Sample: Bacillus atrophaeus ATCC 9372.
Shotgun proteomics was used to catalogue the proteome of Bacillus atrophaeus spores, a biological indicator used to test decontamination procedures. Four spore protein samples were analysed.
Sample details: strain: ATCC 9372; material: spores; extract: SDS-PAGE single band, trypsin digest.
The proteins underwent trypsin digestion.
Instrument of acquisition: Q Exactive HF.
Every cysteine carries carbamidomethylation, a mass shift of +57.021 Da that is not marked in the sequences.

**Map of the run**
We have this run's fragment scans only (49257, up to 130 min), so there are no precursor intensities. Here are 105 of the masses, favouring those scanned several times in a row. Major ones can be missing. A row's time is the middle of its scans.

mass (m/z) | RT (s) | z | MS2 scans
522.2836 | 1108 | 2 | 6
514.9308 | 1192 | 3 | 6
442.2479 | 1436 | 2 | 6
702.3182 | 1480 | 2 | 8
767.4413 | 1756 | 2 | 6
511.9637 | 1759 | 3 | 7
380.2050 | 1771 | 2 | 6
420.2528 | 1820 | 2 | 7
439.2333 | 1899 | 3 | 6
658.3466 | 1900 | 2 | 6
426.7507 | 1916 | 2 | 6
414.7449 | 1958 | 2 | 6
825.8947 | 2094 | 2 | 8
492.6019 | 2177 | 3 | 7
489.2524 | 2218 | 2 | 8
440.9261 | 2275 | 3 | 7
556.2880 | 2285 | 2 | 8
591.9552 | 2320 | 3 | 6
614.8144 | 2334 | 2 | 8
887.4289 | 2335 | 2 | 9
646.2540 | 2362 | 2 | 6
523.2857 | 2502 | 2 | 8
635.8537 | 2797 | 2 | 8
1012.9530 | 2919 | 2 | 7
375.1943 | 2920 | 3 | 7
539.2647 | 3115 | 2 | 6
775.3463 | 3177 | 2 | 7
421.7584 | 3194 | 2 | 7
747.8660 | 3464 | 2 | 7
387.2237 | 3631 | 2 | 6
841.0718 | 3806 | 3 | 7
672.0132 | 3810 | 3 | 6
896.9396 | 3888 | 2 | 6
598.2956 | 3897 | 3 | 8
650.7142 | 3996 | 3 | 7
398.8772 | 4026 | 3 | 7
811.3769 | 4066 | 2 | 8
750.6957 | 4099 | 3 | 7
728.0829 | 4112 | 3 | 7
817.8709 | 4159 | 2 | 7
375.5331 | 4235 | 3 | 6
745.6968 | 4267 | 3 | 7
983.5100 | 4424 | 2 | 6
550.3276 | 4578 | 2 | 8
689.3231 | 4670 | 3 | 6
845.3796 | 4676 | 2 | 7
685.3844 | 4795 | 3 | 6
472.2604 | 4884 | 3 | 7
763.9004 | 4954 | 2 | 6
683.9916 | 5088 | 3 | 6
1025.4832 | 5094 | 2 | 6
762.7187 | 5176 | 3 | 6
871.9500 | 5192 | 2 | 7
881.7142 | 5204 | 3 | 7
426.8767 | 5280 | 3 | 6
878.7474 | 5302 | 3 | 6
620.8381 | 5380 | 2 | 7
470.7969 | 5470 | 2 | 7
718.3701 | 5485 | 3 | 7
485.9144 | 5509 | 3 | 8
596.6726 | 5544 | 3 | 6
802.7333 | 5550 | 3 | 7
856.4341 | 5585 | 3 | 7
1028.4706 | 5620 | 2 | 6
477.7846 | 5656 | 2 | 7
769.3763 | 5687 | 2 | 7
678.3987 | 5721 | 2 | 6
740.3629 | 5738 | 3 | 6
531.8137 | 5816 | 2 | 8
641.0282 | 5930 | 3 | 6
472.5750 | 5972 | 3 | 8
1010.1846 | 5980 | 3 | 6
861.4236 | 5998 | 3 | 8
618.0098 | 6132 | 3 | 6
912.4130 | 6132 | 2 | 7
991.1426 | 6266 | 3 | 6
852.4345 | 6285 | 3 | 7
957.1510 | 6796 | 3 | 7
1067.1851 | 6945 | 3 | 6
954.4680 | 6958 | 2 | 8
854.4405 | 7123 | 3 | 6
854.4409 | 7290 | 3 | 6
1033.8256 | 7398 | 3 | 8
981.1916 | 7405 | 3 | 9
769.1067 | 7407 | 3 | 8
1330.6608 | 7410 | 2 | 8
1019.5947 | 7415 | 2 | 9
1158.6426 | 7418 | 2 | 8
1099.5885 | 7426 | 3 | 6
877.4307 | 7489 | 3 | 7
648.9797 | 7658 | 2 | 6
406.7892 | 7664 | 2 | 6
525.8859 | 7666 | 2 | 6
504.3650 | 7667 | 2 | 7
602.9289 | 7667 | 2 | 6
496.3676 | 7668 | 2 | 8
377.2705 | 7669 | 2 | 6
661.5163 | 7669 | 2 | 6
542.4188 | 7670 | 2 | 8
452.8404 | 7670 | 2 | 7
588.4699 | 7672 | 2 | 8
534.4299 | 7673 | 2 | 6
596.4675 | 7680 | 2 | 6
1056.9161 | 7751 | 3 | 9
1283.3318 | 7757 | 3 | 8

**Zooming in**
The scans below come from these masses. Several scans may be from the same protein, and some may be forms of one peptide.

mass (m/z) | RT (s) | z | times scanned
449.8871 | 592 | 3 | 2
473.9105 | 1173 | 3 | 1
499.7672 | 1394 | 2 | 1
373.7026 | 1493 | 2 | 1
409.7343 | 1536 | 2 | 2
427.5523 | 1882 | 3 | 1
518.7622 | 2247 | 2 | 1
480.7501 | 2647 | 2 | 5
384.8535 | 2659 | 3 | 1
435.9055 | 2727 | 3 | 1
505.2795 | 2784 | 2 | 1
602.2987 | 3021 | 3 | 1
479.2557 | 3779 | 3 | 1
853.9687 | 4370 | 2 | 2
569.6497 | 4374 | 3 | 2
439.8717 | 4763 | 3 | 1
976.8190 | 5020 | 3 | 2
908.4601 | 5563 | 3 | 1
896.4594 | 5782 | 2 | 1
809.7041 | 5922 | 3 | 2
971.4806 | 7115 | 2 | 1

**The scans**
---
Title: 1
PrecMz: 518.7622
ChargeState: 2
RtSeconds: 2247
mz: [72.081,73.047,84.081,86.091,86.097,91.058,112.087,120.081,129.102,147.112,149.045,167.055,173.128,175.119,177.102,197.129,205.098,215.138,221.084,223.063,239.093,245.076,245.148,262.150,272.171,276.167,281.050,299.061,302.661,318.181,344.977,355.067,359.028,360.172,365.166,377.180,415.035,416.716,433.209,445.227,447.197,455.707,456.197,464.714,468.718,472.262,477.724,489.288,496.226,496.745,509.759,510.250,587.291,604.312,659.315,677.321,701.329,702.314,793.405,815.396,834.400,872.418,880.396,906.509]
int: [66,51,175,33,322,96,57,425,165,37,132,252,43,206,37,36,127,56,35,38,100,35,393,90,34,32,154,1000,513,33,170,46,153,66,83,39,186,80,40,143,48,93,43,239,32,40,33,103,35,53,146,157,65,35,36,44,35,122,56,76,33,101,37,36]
Peak labels: y_1 (175.119), y_2 (276.167), y_4 (489.288), y_4^2 (245.148), y_5 (604.312), y_5^2 (302.661), y_6^2 (360.172), y_7^2 (416.716), y_8^2 (445.227), b_2 (205.098), b_3 (318.181), b_4 (433.209), y_4-17 (472.262), y_5-17 (587.291), y_6-18 (701.329), y_6-17 (702.314), y_7-17 (815.396), y_8-17 (872.418), a_2 (177.102), precursor-18^2 (509.759), precursor-17^2 (510.250), L/I immonium (86.097), R-17 immonium (112.087), F immonium (120.081)
Putative peptide: FGLDDGRTR (0.99)

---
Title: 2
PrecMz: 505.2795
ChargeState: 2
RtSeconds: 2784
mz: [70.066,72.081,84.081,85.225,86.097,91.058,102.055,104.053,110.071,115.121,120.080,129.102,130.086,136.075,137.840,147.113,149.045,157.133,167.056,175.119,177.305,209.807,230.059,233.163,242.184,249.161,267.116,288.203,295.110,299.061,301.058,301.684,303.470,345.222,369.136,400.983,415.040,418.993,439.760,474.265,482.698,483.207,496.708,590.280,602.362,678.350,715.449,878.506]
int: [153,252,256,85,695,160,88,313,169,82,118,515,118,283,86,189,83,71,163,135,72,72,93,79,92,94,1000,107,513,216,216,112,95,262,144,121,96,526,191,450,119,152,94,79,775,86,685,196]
Peak labels: y_1 (175.119), y_3 (345.222), y_4 (474.265), y_5 (602.362), y_5^2 (301.684), y_6 (715.449), y_7 (878.506), y_7^2 (439.760), b_2 (295.110), a_2 (267.116), LK internal (242.184), K-17 immonium (84.081), L/I immonium (86.097), E immonium (102.055), M immonium (104.053), Y immonium (136.075)
Putative peptide: MYLKEIGR (0.99)

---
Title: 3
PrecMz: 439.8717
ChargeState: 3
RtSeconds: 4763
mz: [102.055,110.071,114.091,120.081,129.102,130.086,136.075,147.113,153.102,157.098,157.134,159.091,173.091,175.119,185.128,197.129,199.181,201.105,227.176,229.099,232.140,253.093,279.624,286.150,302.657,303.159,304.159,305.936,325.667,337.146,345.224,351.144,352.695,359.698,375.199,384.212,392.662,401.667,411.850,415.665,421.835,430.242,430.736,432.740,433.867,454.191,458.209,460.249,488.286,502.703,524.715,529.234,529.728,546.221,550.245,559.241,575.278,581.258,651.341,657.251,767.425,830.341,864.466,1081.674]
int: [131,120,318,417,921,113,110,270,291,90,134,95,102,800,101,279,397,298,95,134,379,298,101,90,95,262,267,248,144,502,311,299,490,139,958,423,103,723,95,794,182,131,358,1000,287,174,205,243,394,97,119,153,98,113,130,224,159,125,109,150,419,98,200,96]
Peak labels: y_1 (175.119), y_2 (304.159), y_3 (375.199), y_4 (488.286), y_6^2 (392.662), y_8^2 (524.715), y_9^2 (581.258), b_2 (157.098), y_2-18 (286.150), a_2 (129.102), precursor-18^3 (433.867), E immonium (102.055), Y immonium (136.075)
Putative peptide: GVLTYEEIAER with a calcium ion in place of two protons (+37.947 Da); the site is not settled (0.90)

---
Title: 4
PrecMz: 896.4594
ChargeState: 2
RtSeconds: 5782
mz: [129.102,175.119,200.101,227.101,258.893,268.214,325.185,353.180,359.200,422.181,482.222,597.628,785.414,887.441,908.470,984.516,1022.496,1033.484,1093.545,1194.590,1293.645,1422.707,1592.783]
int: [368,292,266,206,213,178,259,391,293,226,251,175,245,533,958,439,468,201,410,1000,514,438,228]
Peak labels: y_1 (175.119), y_3 (422.181), y_7 (908.470), y_8 (1022.496), y_9 (1093.545), y_10 (1194.590), y_11 (1293.645), y_12 (1422.707), y_14 (1592.783), b_2 (200.101), b_4-17 (353.180), b_5-17 (482.222), precursor-18^2 (887.441)
Putative peptide: QAGLEVTANPYLISCR (0.99)

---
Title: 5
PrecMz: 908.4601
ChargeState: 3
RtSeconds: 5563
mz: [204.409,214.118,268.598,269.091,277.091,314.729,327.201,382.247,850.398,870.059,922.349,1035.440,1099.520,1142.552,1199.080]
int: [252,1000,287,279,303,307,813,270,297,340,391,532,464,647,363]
Peak labels: y_8 (922.349), y_9 (1035.440), y_21^2 (1199.080), b_2 (214.118), b_3 (327.201)
Putative peptide: VNLLSAKEEITYAQKIEEGDEESK (0.60); other (0.40)

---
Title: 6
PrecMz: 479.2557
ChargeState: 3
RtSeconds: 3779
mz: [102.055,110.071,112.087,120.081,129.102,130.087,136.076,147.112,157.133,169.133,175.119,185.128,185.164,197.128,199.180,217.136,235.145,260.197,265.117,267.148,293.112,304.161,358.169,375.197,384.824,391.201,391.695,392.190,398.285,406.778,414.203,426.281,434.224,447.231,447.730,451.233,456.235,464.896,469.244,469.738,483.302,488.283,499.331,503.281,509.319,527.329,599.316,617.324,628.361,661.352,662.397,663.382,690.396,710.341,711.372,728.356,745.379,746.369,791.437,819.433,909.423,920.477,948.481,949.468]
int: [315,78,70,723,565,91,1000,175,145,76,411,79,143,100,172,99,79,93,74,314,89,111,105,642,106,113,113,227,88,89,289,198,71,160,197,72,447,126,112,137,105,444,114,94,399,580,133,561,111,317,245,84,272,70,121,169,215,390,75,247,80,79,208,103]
Against scan 3, the neutral mass is about 118.15 Da heavier. The peaks in common include scan 3's y_1, y_2, y_3 and y_4.
Peak labels: y_1 (175.119), y_2 (304.161), y_3 (375.197), y_4 (488.283), y_5 (617.324), y_6 (746.369), y_7 (909.423), b_4 (426.281), b_5 (527.329), b_6 (690.396), b_7 (819.433), b_8 (948.481), y_3-17 (358.169), y_5-18 (599.316), y_6-18 (728.356), b_5-18 (509.319), a_4 (398.285), a_5 (499.331), a_6 (662.397), a_7 (791.437), a_8 (920.477), IA-28 internal (157.133), IA internal (185.128), TY internal (265.117), YE internal (293.112), E immonium (102.055), R-17 immonium (112.087), Y immonium (136.076)
Putative peptide: RGVLTYEEIAER (0.99)

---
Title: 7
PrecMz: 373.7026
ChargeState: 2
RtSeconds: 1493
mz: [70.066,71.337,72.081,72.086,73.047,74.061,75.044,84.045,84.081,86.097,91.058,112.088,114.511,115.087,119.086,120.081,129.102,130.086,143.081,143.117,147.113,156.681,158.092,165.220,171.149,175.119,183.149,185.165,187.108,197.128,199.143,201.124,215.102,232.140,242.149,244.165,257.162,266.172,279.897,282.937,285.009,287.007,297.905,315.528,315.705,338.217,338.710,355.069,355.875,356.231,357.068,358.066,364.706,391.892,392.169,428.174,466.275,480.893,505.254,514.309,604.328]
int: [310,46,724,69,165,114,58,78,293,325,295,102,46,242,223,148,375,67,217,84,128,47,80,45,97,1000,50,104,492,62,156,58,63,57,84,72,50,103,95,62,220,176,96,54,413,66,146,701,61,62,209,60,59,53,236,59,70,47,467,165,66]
Peak labels: y_1 (175.119), y_2 (232.140), y_3 (392.169), y_4 (505.254), y_5 (604.328), b_2 (143.081), b_3 (242.149), y_1-17 (158.092), a_2 (115.087), V immonium (72.081), L/I immonium (86.097), R-17 immonium (112.088)
Putative peptide: AAVLCGR (0.99)

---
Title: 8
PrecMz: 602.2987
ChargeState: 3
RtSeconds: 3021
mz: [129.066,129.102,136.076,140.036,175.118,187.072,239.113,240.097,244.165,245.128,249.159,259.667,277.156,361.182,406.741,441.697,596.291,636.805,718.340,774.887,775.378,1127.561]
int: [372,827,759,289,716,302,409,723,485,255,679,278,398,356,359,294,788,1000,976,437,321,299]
Peak labels: y_2 (244.165), y_7^2 (406.741), y_11^2 (636.805), y_12^2 (718.340), y_13^2 (774.887), y_1-18 (129.102), b_2-18 (239.113), b_2-17 (240.097), precursor-18^3 (596.291), DA internal (187.072), Y immonium (136.076)
Putative peptide: QQLYTEDDANNRLPK (0.90)

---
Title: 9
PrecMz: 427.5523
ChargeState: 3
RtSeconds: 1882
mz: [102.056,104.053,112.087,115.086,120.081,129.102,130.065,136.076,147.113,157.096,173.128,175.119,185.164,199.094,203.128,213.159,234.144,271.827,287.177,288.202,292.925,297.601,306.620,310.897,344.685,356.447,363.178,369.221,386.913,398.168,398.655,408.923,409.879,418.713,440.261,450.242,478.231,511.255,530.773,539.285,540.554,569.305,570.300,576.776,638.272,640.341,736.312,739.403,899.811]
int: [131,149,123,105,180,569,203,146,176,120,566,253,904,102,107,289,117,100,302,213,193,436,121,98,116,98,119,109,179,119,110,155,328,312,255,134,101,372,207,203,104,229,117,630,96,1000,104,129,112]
Peak labels: y_1 (175.119), y_2 (288.202), y_4^2 (287.177), y_8^2 (511.255), y_9^2 (576.776), E immonium (102.056), M immonium (104.053), R-17 immonium (112.087), F immonium (120.081)
Putative peptide: KMFGEDREIR (0.99)
Another precursor seems to contribute: IVAEAPPR, 2+, precursor 426.75. Ions: b_2 (213.159), y_3 (369.221), y_4 (440.261), y_5 (569.305), y_6 (640.341), y_7 (739.403)

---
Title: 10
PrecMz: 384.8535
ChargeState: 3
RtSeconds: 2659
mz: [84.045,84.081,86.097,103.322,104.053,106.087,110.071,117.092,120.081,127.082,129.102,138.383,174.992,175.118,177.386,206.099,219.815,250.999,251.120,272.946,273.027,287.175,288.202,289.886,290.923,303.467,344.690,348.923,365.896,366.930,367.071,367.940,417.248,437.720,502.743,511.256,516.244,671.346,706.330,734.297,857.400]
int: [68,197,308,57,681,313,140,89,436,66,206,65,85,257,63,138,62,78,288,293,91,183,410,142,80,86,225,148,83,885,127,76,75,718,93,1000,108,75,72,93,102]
Against scan 9, the neutral mass is about 128.10 Da lighter. Shared peaks include that scan's y_1, y_2, y_4^2 and y_8^2.
Peak labels: y_1 (175.118), y_2 (288.202), y_3 (417.248), y_4^2 (287.175), y_5^2 (344.690), y_7^2 (437.720), y_8^2 (511.256), y_5-17 (671.346), y_7-17 (857.400), y_8-17^2 (502.743), a_2 (251.120), E-18 immonium (84.045), L/I immonium (86.097), M immonium (104.053), F immonium (120.081)
Putative peptide: MFGEDREIR (0.99)

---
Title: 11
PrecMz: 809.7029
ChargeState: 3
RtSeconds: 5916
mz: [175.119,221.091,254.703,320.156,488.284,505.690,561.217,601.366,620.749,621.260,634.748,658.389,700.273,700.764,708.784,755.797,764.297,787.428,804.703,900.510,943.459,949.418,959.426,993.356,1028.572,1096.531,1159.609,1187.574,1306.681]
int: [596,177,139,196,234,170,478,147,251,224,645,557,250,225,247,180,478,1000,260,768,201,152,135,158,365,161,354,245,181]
Peak labels: y_1 (175.119), y_4 (488.284), y_5 (601.366), y_6 (658.389), y_7 (787.428), y_8 (900.510), y_9 (1028.572), y_10 (1159.609), y_11 (1306.681), b_9 (993.356), b_10^2 (561.217), b_11^2 (634.748), b_12^2 (700.273), b_13^2 (764.297)
Putative peptide: DNDDATHSHQFMQIEGLVVDR (0.99)

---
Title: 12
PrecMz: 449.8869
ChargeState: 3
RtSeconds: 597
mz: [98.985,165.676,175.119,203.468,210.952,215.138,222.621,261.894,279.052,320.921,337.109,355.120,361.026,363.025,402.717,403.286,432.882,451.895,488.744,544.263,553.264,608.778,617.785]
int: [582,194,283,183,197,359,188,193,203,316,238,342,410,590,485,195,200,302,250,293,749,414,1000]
Peak labels: y_1 (175.119), y_6^2 (402.717), y_8^2 (488.744), y_9^2 (553.264), y_10^2 (617.785), y_9-18^2 (544.263), y_10-18^2 (608.778), a_2 (215.138)
Putative peptide: IEEGDEESKRR (0.99)

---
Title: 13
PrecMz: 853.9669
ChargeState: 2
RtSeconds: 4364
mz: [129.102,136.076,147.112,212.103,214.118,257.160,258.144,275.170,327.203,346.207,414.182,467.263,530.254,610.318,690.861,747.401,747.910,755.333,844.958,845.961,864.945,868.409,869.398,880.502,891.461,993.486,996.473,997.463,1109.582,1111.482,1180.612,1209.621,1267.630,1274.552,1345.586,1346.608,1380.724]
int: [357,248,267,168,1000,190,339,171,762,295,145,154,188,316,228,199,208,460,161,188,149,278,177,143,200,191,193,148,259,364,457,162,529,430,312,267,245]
Peak labels: y_1 (147.112), y_2 (275.170), y_3 (346.207), y_5 (610.318), y_9 (1109.582), y_10 (1180.612), y_11 (1267.630), y_12 (1380.724), y_12^2 (690.861), y_13^2 (747.401), b_2 (214.118), b_3 (327.203), y_1-18 (129.102), y_2-18 (257.160), y_2-17 (258.144), precursor-18^2 (844.958), Y immonium (136.076), y_13^2 13C (747.910)
Putative peptide: VNLLSAKEEITYAQK (0.99)

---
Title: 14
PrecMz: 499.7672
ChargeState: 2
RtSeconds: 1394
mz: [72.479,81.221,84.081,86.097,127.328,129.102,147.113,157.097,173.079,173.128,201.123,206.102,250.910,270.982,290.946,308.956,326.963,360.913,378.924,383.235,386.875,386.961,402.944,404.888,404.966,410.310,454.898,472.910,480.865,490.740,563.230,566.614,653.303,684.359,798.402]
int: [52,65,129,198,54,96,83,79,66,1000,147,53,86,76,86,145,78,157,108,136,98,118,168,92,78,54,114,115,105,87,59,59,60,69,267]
Peak labels: y_1 (147.113), y_3 (383.235), y_6 (684.359), y_7 (798.402), b_2 (201.123), y_1-18 (129.102), a_2 (173.128), K-17 immonium (84.081), L/I immonium (86.097)
Putative peptide: SINSDVHVK (0.99)

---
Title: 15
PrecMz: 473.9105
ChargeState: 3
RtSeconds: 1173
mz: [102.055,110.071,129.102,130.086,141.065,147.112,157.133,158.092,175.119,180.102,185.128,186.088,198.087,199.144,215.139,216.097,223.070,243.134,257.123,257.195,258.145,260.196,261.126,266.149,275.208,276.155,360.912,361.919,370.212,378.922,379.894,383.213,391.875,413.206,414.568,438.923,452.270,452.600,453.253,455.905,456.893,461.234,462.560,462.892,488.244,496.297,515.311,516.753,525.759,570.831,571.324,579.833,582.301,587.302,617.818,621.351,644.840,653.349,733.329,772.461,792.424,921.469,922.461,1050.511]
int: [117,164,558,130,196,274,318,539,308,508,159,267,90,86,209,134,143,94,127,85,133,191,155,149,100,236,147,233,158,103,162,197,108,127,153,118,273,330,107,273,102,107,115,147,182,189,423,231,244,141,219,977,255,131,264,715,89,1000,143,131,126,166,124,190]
Peak labels: y_1 (147.112), y_2 (275.208), y_6 (792.424), y_7 (921.469), y_7^2 (461.234), y_8 (1050.511), y_8^2 (525.759), y_9^2 (582.301), y_10^2 (617.818), b_2 (186.088), b_3 (257.123), b_4 (370.212), y_1-18 (129.102), y_1-17 (130.086), y_2-18 (257.195), y_8-18^2 (516.753), a_2 (158.092), E immonium (102.055)
Putative peptide: NAALEEEEMKKK (0.99)

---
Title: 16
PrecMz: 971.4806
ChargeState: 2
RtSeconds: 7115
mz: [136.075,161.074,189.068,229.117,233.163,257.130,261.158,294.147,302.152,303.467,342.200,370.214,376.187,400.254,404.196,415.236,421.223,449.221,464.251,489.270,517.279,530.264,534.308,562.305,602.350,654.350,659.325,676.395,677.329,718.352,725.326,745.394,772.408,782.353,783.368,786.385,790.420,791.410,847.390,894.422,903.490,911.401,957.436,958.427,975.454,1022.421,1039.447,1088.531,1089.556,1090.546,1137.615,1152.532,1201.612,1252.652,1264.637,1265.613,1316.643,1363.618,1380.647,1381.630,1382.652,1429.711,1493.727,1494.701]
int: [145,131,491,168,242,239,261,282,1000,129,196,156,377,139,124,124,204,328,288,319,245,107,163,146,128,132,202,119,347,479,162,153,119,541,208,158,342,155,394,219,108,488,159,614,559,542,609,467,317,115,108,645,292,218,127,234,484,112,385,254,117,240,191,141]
Peak labels: y_2 (294.147), y_4 (464.251), y_6 (725.326), y_7 (782.353), y_8 (911.401), y_9 (1039.447), y_10 (1152.532), y_11 (1265.613), y_12 (1380.647), y_13 (1493.727), b_2 (189.068), b_3 (302.152), b_4 (449.221), b_5 (562.305), b_6 (677.329), b_7 (790.420), b_8 (903.490), y_4-64 (400.254), y_7-64 (718.352), y_8-64 (847.390), y_9-64 (975.454), y_9-17 (1022.421), y_10-64 (1088.531), y_11-64 (1201.612), y_12-64 (1316.643), y_12-17 (1363.618), b_6-18 (659.325), b_7-18 (772.408), a_2 (161.074), a_4 (421.223), a_5 (534.308), LD internal (229.117), LF-28 internal (233.163), LF internal (261.158), LDL internal (342.200), FLD internal (376.187), LFLD internal (489.270)
Putative peptide: GMLFLDLIQEGNM[Oxidation]GLM[Oxidation]K (0.99)

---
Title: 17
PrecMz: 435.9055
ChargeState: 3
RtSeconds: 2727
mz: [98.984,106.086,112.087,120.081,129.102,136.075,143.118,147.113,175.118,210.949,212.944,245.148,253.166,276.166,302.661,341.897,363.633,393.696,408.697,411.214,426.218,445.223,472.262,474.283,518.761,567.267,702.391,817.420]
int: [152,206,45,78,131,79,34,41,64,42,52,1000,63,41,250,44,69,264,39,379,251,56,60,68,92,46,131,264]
Compared with scan 1, the neutral mass is about 269.18 Da heavier. The peaks in common include scan 1's y_1, y_2, y_4^2, y_5^2 and y_8^2. Moved by the same mass: that scan's b_2 to 474.283 (b_4 here), b_4 to 702.391 (b_6 here).
Peak labels: y_1 (175.118), y_2 (276.166), y_4^2 (245.148), y_5^2 (302.661), y_8^2 (445.223), y_9^2 (518.761), b_4 (474.283), b_6 (702.391), b_7 (817.420), y_4-17 (472.262), b_2-17 (253.166), R-17 immonium (112.087), F immonium (120.081)
Putative peptide: LRFGLDDGRTR (0.99)

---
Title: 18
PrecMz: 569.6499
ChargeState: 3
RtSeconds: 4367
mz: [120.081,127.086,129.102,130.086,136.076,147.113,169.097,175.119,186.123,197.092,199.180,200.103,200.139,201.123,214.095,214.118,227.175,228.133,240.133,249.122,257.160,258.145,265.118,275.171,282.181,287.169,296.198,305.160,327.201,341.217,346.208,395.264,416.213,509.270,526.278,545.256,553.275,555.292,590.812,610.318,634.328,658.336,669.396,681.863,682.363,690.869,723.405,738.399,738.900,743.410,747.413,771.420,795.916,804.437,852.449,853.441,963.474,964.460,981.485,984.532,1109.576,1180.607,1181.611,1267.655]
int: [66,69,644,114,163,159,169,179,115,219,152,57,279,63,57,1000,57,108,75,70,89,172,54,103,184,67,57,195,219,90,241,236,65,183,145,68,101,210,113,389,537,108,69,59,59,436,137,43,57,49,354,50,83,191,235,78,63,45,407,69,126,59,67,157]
Same neutral mass as scan 13, at another charge and at about the same time. Shared peaks include that scan's y_2, y_3, y_5, y_9, y_10, y_11, y_12^2 and y_13^2.
Peak labels: y_1 (147.113), y_2 (275.171), y_3 (346.208), y_4 (509.270), y_5 (610.318), y_6 (723.405), y_7 (852.449), y_8 (981.485), y_9 (1109.576), y_9^2 (555.292), y_10 (1180.607), y_10^2 (590.812), y_11 (1267.655), y_11^2 (634.328), y_12^2 (690.869), y_13^2 (747.413), y_14^2 (804.437), b_2 (214.118), b_3 (327.201), b_9 (984.532), y_1-18 (129.102), y_1-17 (130.086), y_2-18 (257.160), y_2-17 (258.145), y_8-18 (963.474), y_8-17 (964.460), y_12-18^2 (681.863), y_12-17^2 (682.363), y_13-18^2 (738.399), y_13-17^2 (738.900), y_14-17^2 (795.916), b_2-17 (197.092), a_2 (186.123), LL-28 internal (199.180), AQ internal (200.103), AK internal (200.139), LS internal (201.123), LL internal (227.175), NL internal (228.133), TY internal (265.118), SAK internal (287.169), NLL internal (341.217), SAKE internal (416.213), Y immonium (136.076), y_10 13C (1181.611)
Putative peptide: VNLLSAKEEITYAQK (0.99)

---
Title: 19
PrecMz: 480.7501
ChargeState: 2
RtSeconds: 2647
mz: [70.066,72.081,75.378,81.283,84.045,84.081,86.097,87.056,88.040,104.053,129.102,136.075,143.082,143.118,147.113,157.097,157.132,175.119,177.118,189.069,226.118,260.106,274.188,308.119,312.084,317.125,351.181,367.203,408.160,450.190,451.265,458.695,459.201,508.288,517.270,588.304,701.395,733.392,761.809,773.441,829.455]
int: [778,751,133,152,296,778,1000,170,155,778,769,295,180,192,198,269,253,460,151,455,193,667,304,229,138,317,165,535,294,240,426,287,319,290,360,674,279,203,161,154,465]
Peak labels: y_1 (175.119), y_2 (274.188), y_4 (517.270), y_5 (588.304), y_6 (701.395), y_8 (829.455), b_2 (189.069), b_3 (260.106), V immonium (72.081), E-18 immonium (84.045), L/I immonium (86.097), N immonium (87.056), M immonium (104.053)
Putative peptide: MGALANEVR (0.99)

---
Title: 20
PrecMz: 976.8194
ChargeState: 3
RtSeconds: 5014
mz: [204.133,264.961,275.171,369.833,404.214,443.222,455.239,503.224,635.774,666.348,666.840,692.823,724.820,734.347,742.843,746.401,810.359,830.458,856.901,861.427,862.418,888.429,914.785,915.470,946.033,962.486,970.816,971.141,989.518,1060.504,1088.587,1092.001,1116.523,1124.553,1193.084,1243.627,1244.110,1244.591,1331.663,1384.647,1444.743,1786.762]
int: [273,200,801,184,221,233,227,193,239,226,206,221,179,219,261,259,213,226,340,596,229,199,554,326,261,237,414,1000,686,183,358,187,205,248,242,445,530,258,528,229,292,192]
Peak labels: y_2 (204.133), y_3 (275.171), y_4 (404.214), y_7 (746.401), y_8 (861.427), y_9 (989.518), y_10 (1088.587), y_12 (1331.663), y_12^2 (666.348), y_13 (1444.743), y_20^2 (1124.553), y_21^2 (1193.084), y_22^2 (1243.627), b_4 (443.222), b_7 (810.359), b_11^2 (635.774), b_13^2 (742.843), b_15^2 (856.901), b_19^2 (1092.001), precursor-18^3 (970.816), precursor-17^3 (971.141)
Putative peptide: ADKQTHETETELTIDQVKDQLTEAGK (0.99)

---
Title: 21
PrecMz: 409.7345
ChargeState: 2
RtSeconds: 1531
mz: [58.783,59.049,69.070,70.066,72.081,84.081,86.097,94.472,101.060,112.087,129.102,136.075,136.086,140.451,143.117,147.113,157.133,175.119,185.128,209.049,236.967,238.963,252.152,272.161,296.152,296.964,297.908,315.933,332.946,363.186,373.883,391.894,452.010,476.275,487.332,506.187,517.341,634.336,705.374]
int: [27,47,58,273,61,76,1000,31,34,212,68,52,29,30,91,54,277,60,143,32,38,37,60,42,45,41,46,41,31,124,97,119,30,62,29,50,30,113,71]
Peak labels: y_1 (147.113), y_3 (363.186), y_4 (476.275), y_6 (634.336), y_7 (705.374), b_2 (185.128), b_3 (272.161), y_1-18 (129.102), a_2 (157.133), K-17 immonium (84.081), L/I immonium (86.097)
Putative peptide: IASAISEK (0.99)

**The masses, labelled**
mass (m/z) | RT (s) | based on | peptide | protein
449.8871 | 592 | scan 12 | IEEGDEESKRR | sigA
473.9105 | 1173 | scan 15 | NAALEEEEMKKK | pheS
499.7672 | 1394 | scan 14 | SINSDVHVK | Thiamine/molybdopterin biosynthesis ThiF/MoeB-like protein (A0ABN3Z9S9)
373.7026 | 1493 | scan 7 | AAVLCGR | Thiamine/molybdopterin biosynthesis ThiF/MoeB-like protein (A0ABN3Z9S9)
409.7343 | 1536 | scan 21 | IASAISEK | pheS
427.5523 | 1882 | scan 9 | KMFGEDREIR | pheS
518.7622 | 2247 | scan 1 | FGLDDGRTR | sigA
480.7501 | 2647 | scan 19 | MGALANEVR | pheS
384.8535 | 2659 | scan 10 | MFGEDREIR | pheS
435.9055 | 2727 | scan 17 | LRFGLDDGRTR | sigA
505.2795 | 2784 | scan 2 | MYLKEIGR | sigA
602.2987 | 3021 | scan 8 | QQLYTEDDANNRLPK | a variant or close relative of Thiamine/molybdopterin biosynthesis ThiF/MoeB-like protein (A0ABN3Z9S9)
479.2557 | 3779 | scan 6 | RGVLTYEEIAER | sigA
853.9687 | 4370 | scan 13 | VNLLSAKEEITYAQK | sigA
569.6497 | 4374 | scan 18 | VNLLSAKEEITYAQK | sigA
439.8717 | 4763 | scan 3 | GVLTYEEIAER with a calcium ion in place of two protons (+37.947 Da); the site is not settled | sigA
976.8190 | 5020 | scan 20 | ADKQTHETETELTIDQVKDQLTEAGK | sigA
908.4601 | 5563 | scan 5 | VNLLSAKEEITYAQKIEEGDEESK (uncertain) | sigA, if the peptide is right
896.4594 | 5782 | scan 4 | QAGLEVTANPYLISCR | Thiamine/molybdopterin biosynthesis ThiF/MoeB-like protein (A0ABN3Z9S9)
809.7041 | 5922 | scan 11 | DNDDATHSHQFMQIEGLVVDR | pheS
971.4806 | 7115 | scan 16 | GMLFLDLIQEGNM[Oxidation]GLM[Oxidation]K | sigA

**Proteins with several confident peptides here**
- Scans 1, 2, 3, 6, 12, 13, 16, 17, 18 and 20: 9 peptides of RNA polymerase sigma factor SigA (sigA, A0ABM5LZD1). These scans cover residues 2-27, 29-40, 106-139, 159-175 and 322-332 of its 373 residues. Scan 5 may belong here too.
- Scans 4, 7, 8 and 14: 4 peptides of Thiamine/molybdopterin biosynthesis ThiF/MoeB-like protein (BATR1942_03495, A0ABN3Z9S9) or of its close relatives.
- Scans 9, 10, 11, 15, 19 and 21: 6 peptides of Phenylalanine--tRNA ligase alpha subunit (pheS, A0ABN3ZGE0). These scans cover residues 57-65, 68-87, 200-220 and 237-246 of its 344 residues.